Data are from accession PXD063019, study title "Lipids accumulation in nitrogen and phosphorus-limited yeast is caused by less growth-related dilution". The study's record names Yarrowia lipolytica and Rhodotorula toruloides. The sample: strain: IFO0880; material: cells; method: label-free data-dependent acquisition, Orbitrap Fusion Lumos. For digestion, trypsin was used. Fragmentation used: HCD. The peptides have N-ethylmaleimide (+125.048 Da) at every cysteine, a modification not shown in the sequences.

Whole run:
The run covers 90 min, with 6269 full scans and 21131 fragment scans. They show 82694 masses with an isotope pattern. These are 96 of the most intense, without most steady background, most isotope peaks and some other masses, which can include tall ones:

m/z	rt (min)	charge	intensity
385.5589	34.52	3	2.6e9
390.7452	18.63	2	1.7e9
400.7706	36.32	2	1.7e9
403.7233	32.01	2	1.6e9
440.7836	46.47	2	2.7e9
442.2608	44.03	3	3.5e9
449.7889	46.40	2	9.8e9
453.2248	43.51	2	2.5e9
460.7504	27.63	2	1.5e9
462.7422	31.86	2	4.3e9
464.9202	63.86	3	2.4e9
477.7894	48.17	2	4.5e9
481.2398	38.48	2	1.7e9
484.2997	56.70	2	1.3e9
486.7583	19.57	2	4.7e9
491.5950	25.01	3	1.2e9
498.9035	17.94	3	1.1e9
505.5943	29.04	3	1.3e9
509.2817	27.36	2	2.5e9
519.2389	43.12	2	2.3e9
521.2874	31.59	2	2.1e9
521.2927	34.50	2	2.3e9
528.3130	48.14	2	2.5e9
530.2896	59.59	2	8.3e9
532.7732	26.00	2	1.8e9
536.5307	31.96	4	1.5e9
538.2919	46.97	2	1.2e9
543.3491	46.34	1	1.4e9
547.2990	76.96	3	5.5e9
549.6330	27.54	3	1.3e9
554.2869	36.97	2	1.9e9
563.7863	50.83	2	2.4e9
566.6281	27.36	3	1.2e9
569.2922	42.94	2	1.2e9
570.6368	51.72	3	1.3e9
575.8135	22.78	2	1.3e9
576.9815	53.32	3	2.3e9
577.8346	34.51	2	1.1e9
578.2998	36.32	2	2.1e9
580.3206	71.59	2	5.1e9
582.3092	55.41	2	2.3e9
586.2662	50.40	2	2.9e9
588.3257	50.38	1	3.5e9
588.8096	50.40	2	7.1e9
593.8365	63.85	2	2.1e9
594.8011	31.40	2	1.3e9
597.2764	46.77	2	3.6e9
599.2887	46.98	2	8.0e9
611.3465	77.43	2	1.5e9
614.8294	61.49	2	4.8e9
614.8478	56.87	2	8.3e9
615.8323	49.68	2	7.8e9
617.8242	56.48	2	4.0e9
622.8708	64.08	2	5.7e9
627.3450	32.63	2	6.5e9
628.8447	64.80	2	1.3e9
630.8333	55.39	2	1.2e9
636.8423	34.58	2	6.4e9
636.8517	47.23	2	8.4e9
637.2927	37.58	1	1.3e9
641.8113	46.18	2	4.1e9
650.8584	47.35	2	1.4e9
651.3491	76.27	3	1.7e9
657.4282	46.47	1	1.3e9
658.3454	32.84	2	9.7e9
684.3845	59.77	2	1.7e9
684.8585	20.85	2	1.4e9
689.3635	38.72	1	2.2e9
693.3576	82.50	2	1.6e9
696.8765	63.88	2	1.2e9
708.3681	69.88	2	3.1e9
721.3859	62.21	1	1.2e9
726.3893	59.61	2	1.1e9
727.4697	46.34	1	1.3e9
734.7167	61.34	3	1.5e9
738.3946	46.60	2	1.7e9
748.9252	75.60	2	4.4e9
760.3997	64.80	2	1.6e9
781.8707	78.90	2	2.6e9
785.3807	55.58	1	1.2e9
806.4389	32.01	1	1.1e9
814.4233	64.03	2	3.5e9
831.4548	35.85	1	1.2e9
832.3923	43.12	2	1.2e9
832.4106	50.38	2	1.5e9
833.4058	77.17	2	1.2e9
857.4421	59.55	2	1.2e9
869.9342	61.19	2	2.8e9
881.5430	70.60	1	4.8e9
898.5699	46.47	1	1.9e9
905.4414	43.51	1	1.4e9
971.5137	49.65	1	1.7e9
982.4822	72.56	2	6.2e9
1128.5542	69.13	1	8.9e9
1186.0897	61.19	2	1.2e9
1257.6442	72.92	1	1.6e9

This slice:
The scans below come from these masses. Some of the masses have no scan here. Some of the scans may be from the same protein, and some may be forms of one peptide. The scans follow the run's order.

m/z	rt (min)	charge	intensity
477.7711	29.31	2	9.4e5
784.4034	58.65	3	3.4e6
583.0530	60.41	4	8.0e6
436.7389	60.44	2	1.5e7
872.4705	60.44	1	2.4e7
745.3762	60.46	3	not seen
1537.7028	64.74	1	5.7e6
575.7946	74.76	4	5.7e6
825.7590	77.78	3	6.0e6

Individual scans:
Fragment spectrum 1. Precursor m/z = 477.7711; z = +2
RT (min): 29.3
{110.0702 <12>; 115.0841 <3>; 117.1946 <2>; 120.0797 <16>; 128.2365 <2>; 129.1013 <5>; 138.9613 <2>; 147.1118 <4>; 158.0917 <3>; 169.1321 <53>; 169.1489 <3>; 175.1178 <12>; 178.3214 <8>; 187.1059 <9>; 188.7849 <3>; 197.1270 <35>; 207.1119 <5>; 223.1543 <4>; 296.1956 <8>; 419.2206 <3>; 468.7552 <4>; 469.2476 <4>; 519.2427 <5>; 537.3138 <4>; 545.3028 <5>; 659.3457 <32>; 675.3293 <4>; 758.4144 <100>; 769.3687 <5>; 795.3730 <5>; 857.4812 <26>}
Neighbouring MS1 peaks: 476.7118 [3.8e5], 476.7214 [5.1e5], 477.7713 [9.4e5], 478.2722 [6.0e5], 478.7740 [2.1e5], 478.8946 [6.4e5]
Annotation: 158.0917 is y1-NH3, 169.1321 is a2, 175.1178 is y1, 197.1270 is b2, 296.1956 is b3, 545.3028 is y4, 659.3457 is y5, 758.4144 is y6, 857.4812 is y7
Candidate sequences:
- PVVNQIER, probability 99%
From: Xylose reductase (FGENESH: predicted gene_11.74, A0A0K3CLY8)

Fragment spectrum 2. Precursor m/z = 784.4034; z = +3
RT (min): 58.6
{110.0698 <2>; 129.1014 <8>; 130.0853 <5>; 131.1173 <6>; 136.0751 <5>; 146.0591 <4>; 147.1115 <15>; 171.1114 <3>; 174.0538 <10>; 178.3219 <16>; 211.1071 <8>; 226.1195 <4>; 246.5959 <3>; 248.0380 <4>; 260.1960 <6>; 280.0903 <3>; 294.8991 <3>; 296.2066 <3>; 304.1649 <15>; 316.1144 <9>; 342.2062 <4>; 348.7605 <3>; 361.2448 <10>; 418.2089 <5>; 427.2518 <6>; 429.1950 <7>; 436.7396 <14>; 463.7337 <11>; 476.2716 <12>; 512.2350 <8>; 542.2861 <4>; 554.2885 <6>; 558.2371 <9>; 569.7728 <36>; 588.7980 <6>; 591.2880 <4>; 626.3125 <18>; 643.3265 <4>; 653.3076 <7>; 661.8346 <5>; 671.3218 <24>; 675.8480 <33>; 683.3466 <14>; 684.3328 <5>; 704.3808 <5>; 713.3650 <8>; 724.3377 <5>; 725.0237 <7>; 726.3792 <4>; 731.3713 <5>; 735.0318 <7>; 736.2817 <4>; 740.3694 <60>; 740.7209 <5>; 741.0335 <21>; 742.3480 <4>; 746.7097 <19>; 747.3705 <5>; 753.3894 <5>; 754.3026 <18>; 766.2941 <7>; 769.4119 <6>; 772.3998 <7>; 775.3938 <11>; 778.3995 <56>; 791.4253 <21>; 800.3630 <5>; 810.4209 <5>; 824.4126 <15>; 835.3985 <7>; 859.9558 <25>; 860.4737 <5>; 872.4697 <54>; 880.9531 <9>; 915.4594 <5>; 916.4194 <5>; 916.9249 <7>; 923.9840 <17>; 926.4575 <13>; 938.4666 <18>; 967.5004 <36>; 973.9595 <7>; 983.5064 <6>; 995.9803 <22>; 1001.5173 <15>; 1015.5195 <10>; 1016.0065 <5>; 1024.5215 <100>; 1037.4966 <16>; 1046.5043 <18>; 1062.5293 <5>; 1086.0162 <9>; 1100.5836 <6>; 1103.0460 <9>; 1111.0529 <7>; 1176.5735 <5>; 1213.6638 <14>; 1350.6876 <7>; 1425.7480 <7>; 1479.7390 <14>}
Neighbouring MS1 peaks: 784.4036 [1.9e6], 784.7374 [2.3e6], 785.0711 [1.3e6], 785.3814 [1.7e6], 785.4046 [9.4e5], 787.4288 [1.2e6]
Annotation: 110.0698 is immonium H, 129.1014 is y1-H2O, 130.0853 is y1-NH3, 147.1115 is y1, 260.1960 is y2, 304.1649 is b2, 361.2448 is y3, 418.2089 is b3, 436.7396 is y8++, 463.7337 is b7++, 476.2716 is y4, 512.2350 is internal PALDD, 542.2861 is y10-NH3++, 569.7728 is b9++, 626.3125 is b10++, 675.8480 is b11++, 683.3466 is y18+++, 704.3808 is y6, 731.3713 is b12-H2O++, 740.3694 is b12++, 746.7097 is y19+++, 778.3995 is precursor-H2O+++, 791.4253 is y14++, 824.4126 is b14++, 859.9558 is y15++, 872.4697 is y8, 880.9531 is b15++, 923.9840 is y16++, 926.4575 is b7, 938.4666 is b16++, 967.5004 is y17++, 983.5064 is y9-H2O, 995.9803 is b17++, 1001.5173 is y9, 1015.5195 is y18-H2O++, 1016.0065 is y18-NH3++, 1024.5215 is y18++, 1037.4966 is b18-H2O++, 1046.5043 is b18++, 1100.5836 is y10, 1103.0460 is b19++, 1111.0529 is y19-NH3++, 1213.6638 is y11, 1350.6876 is b11, 1425.7480 is y13, 1479.7390 is b12
Candidate sequences:
- LW[+3.9949]NSQHRPDLVEPALDDTLK, probability 90%
From: Xylose reductase (FGENESH: predicted gene_11.74, A0A0K3CLY8)

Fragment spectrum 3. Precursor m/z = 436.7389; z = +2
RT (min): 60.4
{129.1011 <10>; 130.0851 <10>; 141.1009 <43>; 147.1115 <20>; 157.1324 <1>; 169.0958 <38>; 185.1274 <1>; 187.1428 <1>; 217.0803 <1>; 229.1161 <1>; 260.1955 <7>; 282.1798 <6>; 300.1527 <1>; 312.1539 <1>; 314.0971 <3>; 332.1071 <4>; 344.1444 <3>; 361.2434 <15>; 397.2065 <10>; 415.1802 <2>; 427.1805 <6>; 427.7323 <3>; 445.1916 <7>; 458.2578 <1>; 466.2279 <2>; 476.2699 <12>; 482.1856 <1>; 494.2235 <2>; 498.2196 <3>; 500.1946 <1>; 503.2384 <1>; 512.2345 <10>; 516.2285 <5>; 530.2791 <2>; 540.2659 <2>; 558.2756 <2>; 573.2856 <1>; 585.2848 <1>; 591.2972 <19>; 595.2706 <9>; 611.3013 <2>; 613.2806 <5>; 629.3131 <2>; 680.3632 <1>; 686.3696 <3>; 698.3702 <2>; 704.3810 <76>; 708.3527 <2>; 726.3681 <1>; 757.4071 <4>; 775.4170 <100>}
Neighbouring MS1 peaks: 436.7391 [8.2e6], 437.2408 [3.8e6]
Relative to scan 2, this peptide measures about 1478.73 Da lighter. The peaks in common include that scan's y1, y2, y3, y4 and y6.
Annotation: 129.1011 is y1-H2O, 130.0851 is y1-NH3, 141.1009 is a2, 147.1115 is y1, 157.1324 is internal AL-CO, 169.0958 is b2, 185.1274 is internal AL, 217.0803 is internal DT, 229.1161 is internal LD, 260.1955 is y2, 282.1798 is b3, 300.1527 is internal ALD, 314.0971 is internal DDT-H2O, 332.1071 is internal DDT, 344.1444 is internal LDD, 361.2434 is y3, 397.2065 is b4, 415.1802 is internal ALDD, 427.7323 is precursor-H2O++, 445.1916 is internal LDDT, 458.2578 is y4-H2O, 476.2699 is y4, 494.2235 is b5-H2O, 512.2345 is b5, 573.2856 is y5-H2O, 585.2848 is a6, 591.2972 is y5, 595.2706 is b6-H2O, 613.2806 is b6, 686.3696 is y6-H2O, 698.3702 is a7, 704.3810 is y6, 708.3527 is b7-H2O, 726.3681 is b7, 757.4071 is y7-H2O, 775.4170 is y7
Candidate sequences:
- PALDDTLK, probability 99%
From: Xylose reductase (FGENESH: predicted gene_11.74, A0A0K3CLY8)

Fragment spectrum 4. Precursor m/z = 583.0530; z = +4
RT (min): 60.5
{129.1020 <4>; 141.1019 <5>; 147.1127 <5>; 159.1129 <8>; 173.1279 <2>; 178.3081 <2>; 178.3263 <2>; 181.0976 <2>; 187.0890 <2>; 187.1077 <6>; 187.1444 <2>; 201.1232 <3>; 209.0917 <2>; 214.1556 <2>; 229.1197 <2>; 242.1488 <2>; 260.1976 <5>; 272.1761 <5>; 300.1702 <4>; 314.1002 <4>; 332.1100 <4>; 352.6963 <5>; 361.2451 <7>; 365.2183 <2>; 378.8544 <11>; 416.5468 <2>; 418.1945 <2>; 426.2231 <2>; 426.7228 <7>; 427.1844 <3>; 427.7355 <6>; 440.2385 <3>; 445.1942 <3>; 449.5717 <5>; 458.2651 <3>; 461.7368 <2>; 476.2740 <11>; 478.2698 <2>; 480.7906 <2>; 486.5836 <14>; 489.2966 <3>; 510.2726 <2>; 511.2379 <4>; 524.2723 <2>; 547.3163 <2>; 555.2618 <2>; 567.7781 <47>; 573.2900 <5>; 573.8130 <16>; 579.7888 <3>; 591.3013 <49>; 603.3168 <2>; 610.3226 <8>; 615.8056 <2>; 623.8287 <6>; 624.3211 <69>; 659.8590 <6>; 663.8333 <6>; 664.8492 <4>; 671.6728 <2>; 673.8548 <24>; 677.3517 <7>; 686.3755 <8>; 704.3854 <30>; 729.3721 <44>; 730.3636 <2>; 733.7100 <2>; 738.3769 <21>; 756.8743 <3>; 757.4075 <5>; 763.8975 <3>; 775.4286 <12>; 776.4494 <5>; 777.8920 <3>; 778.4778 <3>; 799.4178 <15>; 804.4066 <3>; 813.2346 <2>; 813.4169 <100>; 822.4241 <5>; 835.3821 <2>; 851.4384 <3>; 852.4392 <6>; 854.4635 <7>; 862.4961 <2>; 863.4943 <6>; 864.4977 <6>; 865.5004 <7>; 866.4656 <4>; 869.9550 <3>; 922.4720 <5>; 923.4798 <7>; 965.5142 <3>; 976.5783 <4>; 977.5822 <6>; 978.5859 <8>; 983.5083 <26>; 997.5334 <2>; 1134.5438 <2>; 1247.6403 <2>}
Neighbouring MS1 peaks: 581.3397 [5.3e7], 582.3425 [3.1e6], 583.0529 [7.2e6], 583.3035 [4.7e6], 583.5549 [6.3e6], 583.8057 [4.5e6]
Annotation: 129.1020 is y1-H2O, 147.1127 is y1, 181.0976 is internal E[-18.0106]P-CO, 201.1232 is internal DL-CO, 209.0917 is internal E[-18.0106]P, 229.1197 is internal DL, 260.1976 is y2, 272.1761 is a2, 300.1702 is b2, 314.1002 is internal DDT-H2O, 332.1100 is internal DDT, 352.6963 is y6++, 361.2451 is y3, 378.8544 is b9+++, 416.5468 is b10+++, 427.7355 is y8-H2O++, 445.1942 is internal LDDT, 449.5717 is b11+++, 458.2651 is y4-H2O, 461.7368 is b7++, 476.2740 is y4, 486.5836 is b12+++, 567.7781 is b9++, 573.2900 is y5-H2O, 591.3013 is y5, 610.3226 is y16+++, 615.8056 is b10-NH3++, 624.3211 is b10++, 664.8492 is b11-H2O++, 673.8548 is b11++, 677.3517 is y18+++, 686.3755 is y6-H2O, 704.3854 is y6, 729.3721 is b12++, 757.4075 is y7-H2O, 775.4286 is y7, 777.8920 is b13++, 804.4066 is b14-H2O++, 813.4169 is b14++, 854.4635 is y8-H2O, 869.9550 is b15++, 922.4720 is b7, 983.5083 is y9, 1134.5438 is b9, 1247.6403 is b10
Candidate sequences:
- LWNSQHRPDLVE[-18.0106]PALDDTLK, probability 35%
From: Xylose reductase (FGENESH: predicted gene_11.74, A0A0K3CLY8), if the peptide is right

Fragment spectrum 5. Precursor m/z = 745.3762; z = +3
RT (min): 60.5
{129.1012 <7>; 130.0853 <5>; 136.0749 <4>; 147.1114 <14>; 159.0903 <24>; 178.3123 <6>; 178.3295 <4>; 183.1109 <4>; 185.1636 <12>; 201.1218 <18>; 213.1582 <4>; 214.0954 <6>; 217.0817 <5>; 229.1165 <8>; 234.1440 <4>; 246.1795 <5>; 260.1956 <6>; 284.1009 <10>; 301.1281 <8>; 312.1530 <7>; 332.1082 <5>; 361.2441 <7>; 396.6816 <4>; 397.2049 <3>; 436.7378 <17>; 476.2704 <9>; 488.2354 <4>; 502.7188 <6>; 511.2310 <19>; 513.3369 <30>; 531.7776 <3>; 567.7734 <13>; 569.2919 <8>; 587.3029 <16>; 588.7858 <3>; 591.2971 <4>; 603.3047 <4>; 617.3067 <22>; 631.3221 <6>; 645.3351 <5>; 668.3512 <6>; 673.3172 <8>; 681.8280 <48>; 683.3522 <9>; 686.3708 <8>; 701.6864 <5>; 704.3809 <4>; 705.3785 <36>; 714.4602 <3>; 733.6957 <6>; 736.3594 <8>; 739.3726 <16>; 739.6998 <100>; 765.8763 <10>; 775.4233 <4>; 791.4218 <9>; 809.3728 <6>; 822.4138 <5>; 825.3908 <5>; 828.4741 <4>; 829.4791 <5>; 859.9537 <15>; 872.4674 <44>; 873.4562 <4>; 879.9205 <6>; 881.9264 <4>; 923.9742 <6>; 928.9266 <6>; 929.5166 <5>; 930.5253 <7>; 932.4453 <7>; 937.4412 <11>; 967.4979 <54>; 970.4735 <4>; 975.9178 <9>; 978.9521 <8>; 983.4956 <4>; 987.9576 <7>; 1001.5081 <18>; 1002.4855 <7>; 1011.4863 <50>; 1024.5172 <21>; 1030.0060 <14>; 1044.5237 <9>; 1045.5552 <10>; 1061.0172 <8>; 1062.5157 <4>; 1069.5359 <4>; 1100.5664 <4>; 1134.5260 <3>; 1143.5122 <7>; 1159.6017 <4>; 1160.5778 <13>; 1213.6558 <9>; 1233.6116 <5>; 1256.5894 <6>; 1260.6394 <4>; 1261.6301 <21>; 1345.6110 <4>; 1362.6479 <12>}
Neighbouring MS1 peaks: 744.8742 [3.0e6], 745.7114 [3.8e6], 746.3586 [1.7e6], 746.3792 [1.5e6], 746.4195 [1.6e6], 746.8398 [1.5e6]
Against scan 3, the neutral mass is about 1361.64 Da heavier. Recurring here: scan 3's y1, y2, y3, y4, y5, y6 and y7.
Annotation: 129.1012 is y1-H2O, 130.0853 is y1-NH3, 147.1114 is y1, 159.0903 is immonium W, 185.1636 is internal LV-CO, 201.1218 is internal DL-CO, 213.1582 is internal LV, 217.0817 is internal DT, 229.1165 is internal DL, 260.1956 is y2, 284.1009 is b2-NH3, 301.1281 is b2, 332.1082 is internal DDT, 361.2441 is y3, 396.6816 is b6-NH3++, 397.2049 is internal VEPA, 436.7378 is y8++, 476.2704 is y4, 502.7188 is b8-NH3++, 511.2310 is b8++, 567.7734 is b9++, 591.2971 is y5, 617.3067 is b10++, 645.3351 is y17+++, 673.3172 is b11-NH3++, 681.8280 is b11++, 683.3522 is y18+++, 686.3708 is y6-H2O, 704.3809 is y6, 739.3726 is precursor-H2O+++, 739.6998 is precursor-NH3+++, 765.8763 is b13++, 775.4233 is y7, 791.4218 is y14++, 809.3728 is b6, 822.4138 is b14++, 859.9537 is y15++, 872.4674 is y8, 879.9205 is b15++, 923.9742 is y16++, 928.9266 is b16-NH3++, 937.4412 is b16++, 967.4979 is y17++, 978.9521 is b17-H2O++, 983.4956 is y9-H2O, 987.9576 is b17++, 1001.5081 is y9, 1024.5172 is y18++, 1100.5664 is y10, 1134.5260 is b9, 1213.6558 is y11, 1233.6116 is b10, 1345.6110 is b11-NH3, 1362.6479 is b11
Candidate sequences:
- WNSQHRPDLVEPALDDTLK, probability 99%
From: Xylose reductase (FGENESH: predicted gene_11.74, A0A0K3CLY8)

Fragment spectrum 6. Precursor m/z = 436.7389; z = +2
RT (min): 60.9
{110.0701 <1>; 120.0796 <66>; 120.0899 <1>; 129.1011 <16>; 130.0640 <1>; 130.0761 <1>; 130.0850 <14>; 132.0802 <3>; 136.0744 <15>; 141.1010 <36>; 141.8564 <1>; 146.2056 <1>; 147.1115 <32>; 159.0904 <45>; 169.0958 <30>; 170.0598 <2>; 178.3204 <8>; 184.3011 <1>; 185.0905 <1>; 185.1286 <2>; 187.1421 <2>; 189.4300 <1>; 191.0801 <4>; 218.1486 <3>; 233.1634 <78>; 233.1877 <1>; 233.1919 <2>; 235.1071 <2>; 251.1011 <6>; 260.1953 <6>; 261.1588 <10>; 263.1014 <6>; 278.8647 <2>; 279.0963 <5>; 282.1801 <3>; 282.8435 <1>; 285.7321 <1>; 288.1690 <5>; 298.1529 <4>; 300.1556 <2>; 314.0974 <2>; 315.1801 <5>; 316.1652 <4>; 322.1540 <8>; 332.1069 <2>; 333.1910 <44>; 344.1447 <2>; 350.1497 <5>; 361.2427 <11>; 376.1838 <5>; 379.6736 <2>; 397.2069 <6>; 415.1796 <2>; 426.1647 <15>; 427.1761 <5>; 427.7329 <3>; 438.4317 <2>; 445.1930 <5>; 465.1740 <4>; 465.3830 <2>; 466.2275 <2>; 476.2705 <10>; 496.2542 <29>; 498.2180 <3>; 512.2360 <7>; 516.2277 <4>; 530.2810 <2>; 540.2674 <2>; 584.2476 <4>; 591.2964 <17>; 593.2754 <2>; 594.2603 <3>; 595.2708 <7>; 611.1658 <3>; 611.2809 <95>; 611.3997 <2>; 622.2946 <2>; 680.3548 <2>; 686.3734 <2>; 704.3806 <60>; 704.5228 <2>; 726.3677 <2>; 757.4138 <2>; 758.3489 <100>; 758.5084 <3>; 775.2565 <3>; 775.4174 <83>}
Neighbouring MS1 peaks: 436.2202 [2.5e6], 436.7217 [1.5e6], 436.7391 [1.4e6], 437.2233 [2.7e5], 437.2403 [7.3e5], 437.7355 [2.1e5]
Same precursor as scan 3. The peaks in common include scan 3's b7, y1, y2, y3, y4, y5, y6 and y7.
Annotation: 129.1011 is y1-H2O, 130.0850 is y1-NH3, 141.1010 is a2, 147.1115 is y1, 169.0958 is b2, 260.1953 is y2, 282.1801 is b3, 300.1556 is internal ALD, 314.0974 is internal DDT-H2O, 332.1069 is internal DDT, 344.1447 is internal LDD, 361.2427 is y3, 397.2069 is b4, 415.1796 is internal ALDD, 427.7329 is precursor-H2O++, 445.1930 is internal LDDT, 476.2705 is y4, 512.2360 is b5, 591.2964 is y5, 595.2708 is b6-H2O, 686.3734 is y6-H2O, 704.3806 is y6, 726.3677 is b7, 757.4138 is y7-H2O, 775.4174 is y7
Candidate sequences:
- PALDDTLK, probability 99%
From: Xylose reductase (FGENESH: predicted gene_11.74, A0A0K3CLY8)

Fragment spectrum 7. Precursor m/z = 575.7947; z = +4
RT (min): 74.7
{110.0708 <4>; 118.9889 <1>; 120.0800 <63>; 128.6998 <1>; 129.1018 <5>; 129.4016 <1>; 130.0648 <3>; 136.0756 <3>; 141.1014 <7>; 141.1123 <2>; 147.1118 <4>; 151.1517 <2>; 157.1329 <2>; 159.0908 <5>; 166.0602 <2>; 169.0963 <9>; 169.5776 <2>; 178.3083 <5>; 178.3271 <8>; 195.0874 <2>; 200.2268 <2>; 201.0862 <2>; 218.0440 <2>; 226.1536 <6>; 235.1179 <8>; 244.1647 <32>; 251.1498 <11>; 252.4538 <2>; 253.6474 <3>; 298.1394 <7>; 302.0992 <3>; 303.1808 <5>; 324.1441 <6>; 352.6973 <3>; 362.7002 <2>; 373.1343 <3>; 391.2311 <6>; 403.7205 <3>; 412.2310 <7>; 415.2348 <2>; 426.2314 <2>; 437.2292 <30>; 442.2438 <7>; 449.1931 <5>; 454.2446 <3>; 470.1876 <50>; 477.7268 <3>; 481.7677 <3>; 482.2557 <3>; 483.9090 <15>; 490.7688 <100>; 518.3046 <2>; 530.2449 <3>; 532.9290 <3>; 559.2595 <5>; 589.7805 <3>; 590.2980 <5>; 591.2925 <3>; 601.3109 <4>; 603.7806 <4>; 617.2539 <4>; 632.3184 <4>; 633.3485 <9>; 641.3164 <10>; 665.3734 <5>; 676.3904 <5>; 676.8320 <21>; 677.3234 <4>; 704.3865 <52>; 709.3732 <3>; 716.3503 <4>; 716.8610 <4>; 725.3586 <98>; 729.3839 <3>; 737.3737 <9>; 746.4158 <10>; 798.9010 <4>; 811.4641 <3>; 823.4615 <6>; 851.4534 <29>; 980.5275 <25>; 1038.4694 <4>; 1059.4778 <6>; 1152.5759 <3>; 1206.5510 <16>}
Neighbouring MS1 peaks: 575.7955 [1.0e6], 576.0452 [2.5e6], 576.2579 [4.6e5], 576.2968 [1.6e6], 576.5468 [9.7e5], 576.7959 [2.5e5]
Annotation: 110.0708 is immonium H, 120.0800 is immonium F, 129.1018 is y1-H2O, 141.1014 is internal PA-CO, 147.1118 is y1, 159.0908 is immonium W, 169.0963 is internal PA, 201.0862 is internal AE, 226.1536 is y2-H2O, 235.1179 is internal PH, 244.1647 is y2, 251.1498 is b2, 298.1394 is internal PAE, 302.0992 is internal EGD, 324.1441 is internal HW, 352.6973 is b6++, 373.1343 is internal AEGD, 391.2311 is y3, 415.2348 is internal PVAF, 426.2314 is b7++, 437.2292 is b3, 442.2438 is y7++, 454.2446 is internal WPVA, 470.1876 is internal PAEGD, 482.2557 is y8-NH3++, 483.9090 is y13+++, 490.7688 is y8++, 532.9290 is y14+++, 633.3485 is b5, 641.3164 is y11++, 676.3904 is a6, 676.8320 is y12++, 704.3865 is b6, 716.3503 is y13-H2O++, 725.3586 is y13++, 729.3839 is y6-NH3, 737.3737 is internal PHQNLF, 746.4158 is y6, 798.9010 is y14++, 823.4615 is a7, 851.4534 is b7, 980.5275 is y8, 1152.5759 is y10
Candidate sequences:
- IHWPVAFPAEGDPHQNLFPK, probability 99%
From: Xylose reductase (FGENESH: predicted gene_11.74, A0A0K3CLY8)

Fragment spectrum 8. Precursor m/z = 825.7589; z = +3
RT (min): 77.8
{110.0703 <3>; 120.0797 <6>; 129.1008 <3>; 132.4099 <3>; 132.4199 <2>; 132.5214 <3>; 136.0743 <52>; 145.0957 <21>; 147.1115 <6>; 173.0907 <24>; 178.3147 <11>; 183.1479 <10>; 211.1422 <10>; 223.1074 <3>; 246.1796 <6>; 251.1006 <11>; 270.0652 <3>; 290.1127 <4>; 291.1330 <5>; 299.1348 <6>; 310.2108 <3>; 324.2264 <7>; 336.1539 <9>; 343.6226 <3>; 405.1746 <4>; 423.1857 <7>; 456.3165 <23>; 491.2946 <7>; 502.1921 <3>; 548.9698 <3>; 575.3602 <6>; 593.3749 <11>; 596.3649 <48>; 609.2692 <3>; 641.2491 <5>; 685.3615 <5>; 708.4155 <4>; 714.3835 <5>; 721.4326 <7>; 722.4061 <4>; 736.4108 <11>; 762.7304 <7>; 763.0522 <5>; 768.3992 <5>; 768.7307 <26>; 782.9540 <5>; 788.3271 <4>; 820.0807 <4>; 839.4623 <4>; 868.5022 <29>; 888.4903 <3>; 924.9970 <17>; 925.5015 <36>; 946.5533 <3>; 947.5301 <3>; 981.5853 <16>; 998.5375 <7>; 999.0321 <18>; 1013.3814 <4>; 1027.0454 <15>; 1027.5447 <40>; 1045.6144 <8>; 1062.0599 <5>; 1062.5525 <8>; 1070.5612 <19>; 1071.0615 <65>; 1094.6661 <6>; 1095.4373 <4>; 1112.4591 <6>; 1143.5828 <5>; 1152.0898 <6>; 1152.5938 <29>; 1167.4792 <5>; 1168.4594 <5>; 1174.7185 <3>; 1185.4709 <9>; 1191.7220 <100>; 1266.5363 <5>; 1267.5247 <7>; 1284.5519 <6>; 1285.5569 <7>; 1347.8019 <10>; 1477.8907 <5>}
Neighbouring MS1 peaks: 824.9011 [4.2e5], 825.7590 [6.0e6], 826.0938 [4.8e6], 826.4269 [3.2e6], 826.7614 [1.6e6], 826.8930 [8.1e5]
Annotation: 110.0703 is immonium H, 120.0797 is immonium F, 129.1008 is y1-H2O, 136.0743 is immonium Y, 145.0957 is a2, 147.1115 is y1, 173.0907 is b2, 183.1479 is internal PL-CO, 211.1422 is internal PL, 223.1074 is internal YS-CO, 246.1796 is y2, 251.1006 is internal YS, 310.2108 is internal VPL, 324.2264 is internal PLL, 336.1539 is b3, 405.1746 is b4-H2O, 423.1857 is b4, 456.3165 is y4, 491.2946 is y8++, 593.3749 is y5, 596.3649 is y10++, 609.2692 is b6-H2O, 721.4326 is y6, 736.4108 is internal PLLFQH, 768.3992 is y21+++, 820.0807 is precursor-NH3+++, 839.4623 is y15++, 868.5022 is y7, 924.9970 is y17++, 925.5015 is y17++ iso1, 981.5853 is y8, 998.5375 is y18++, 1027.0454 is y19++, 1062.0599 is y20-NH3++, 1062.5525 is y20-NH3++ iso1, 1070.5612 is y20++, 1094.6661 is y9, 1143.5828 is y21-NH3++, 1152.0898 is y21++, 1167.4792 is b12-H2O, 1168.4594 is b12-NH3, 1185.4709 is b12, 1191.7220 is y10, 1266.5363 is b13-H2O, 1267.5247 is b13-NH3, 1284.5519 is b13, 1285.5569 is b13 iso1, 1347.8019 is y12
Candidate sequences:
- TAYSGFGNNSEGVPLLFQHPIVK, probability 99%
From: Xylose reductase (FGENESH: predicted gene_11.74, A0A0K3CLY8)

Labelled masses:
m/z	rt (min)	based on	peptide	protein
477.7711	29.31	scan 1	PVVNQIER	Xylose reductase (A0A0K3CLY8)
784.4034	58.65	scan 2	LW[+3.9949]NSQHRPDLVEPALDDTLK	Xylose reductase (A0A0K3CLY8)
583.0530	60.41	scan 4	LWNSQHRPDLVE[-18.0106]PALDDTLK (only a guess)	Xylose reductase (A0A0K3CLY8), if the peptide is right
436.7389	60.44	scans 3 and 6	PALDDTLK	Xylose reductase (A0A0K3CLY8)
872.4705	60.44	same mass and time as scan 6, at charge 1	PALDDTLK	Xylose reductase (A0A0K3CLY8)
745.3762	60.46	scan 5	WNSQHRPDLVEPALDDTLK	Xylose reductase (A0A0K3CLY8)
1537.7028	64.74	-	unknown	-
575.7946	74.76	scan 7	IHWPVAFPAEGDPHQNLFPK	Xylose reductase (A0A0K3CLY8)
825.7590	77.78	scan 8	TAYSGFGNNSEGVPLLFQHPIVK	Xylose reductase (A0A0K3CLY8)

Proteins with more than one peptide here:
- Scans 1, 2, 3, 5, 6, 7 and 8: 6 peptides of Xylose reductase (FGENESH: predicted gene_11.74, A0A0K3CLY8). These scans cover residues 79-98, 110-129, 183-190 and 211-233 of its 326 residues. Scan 4 may belong here too.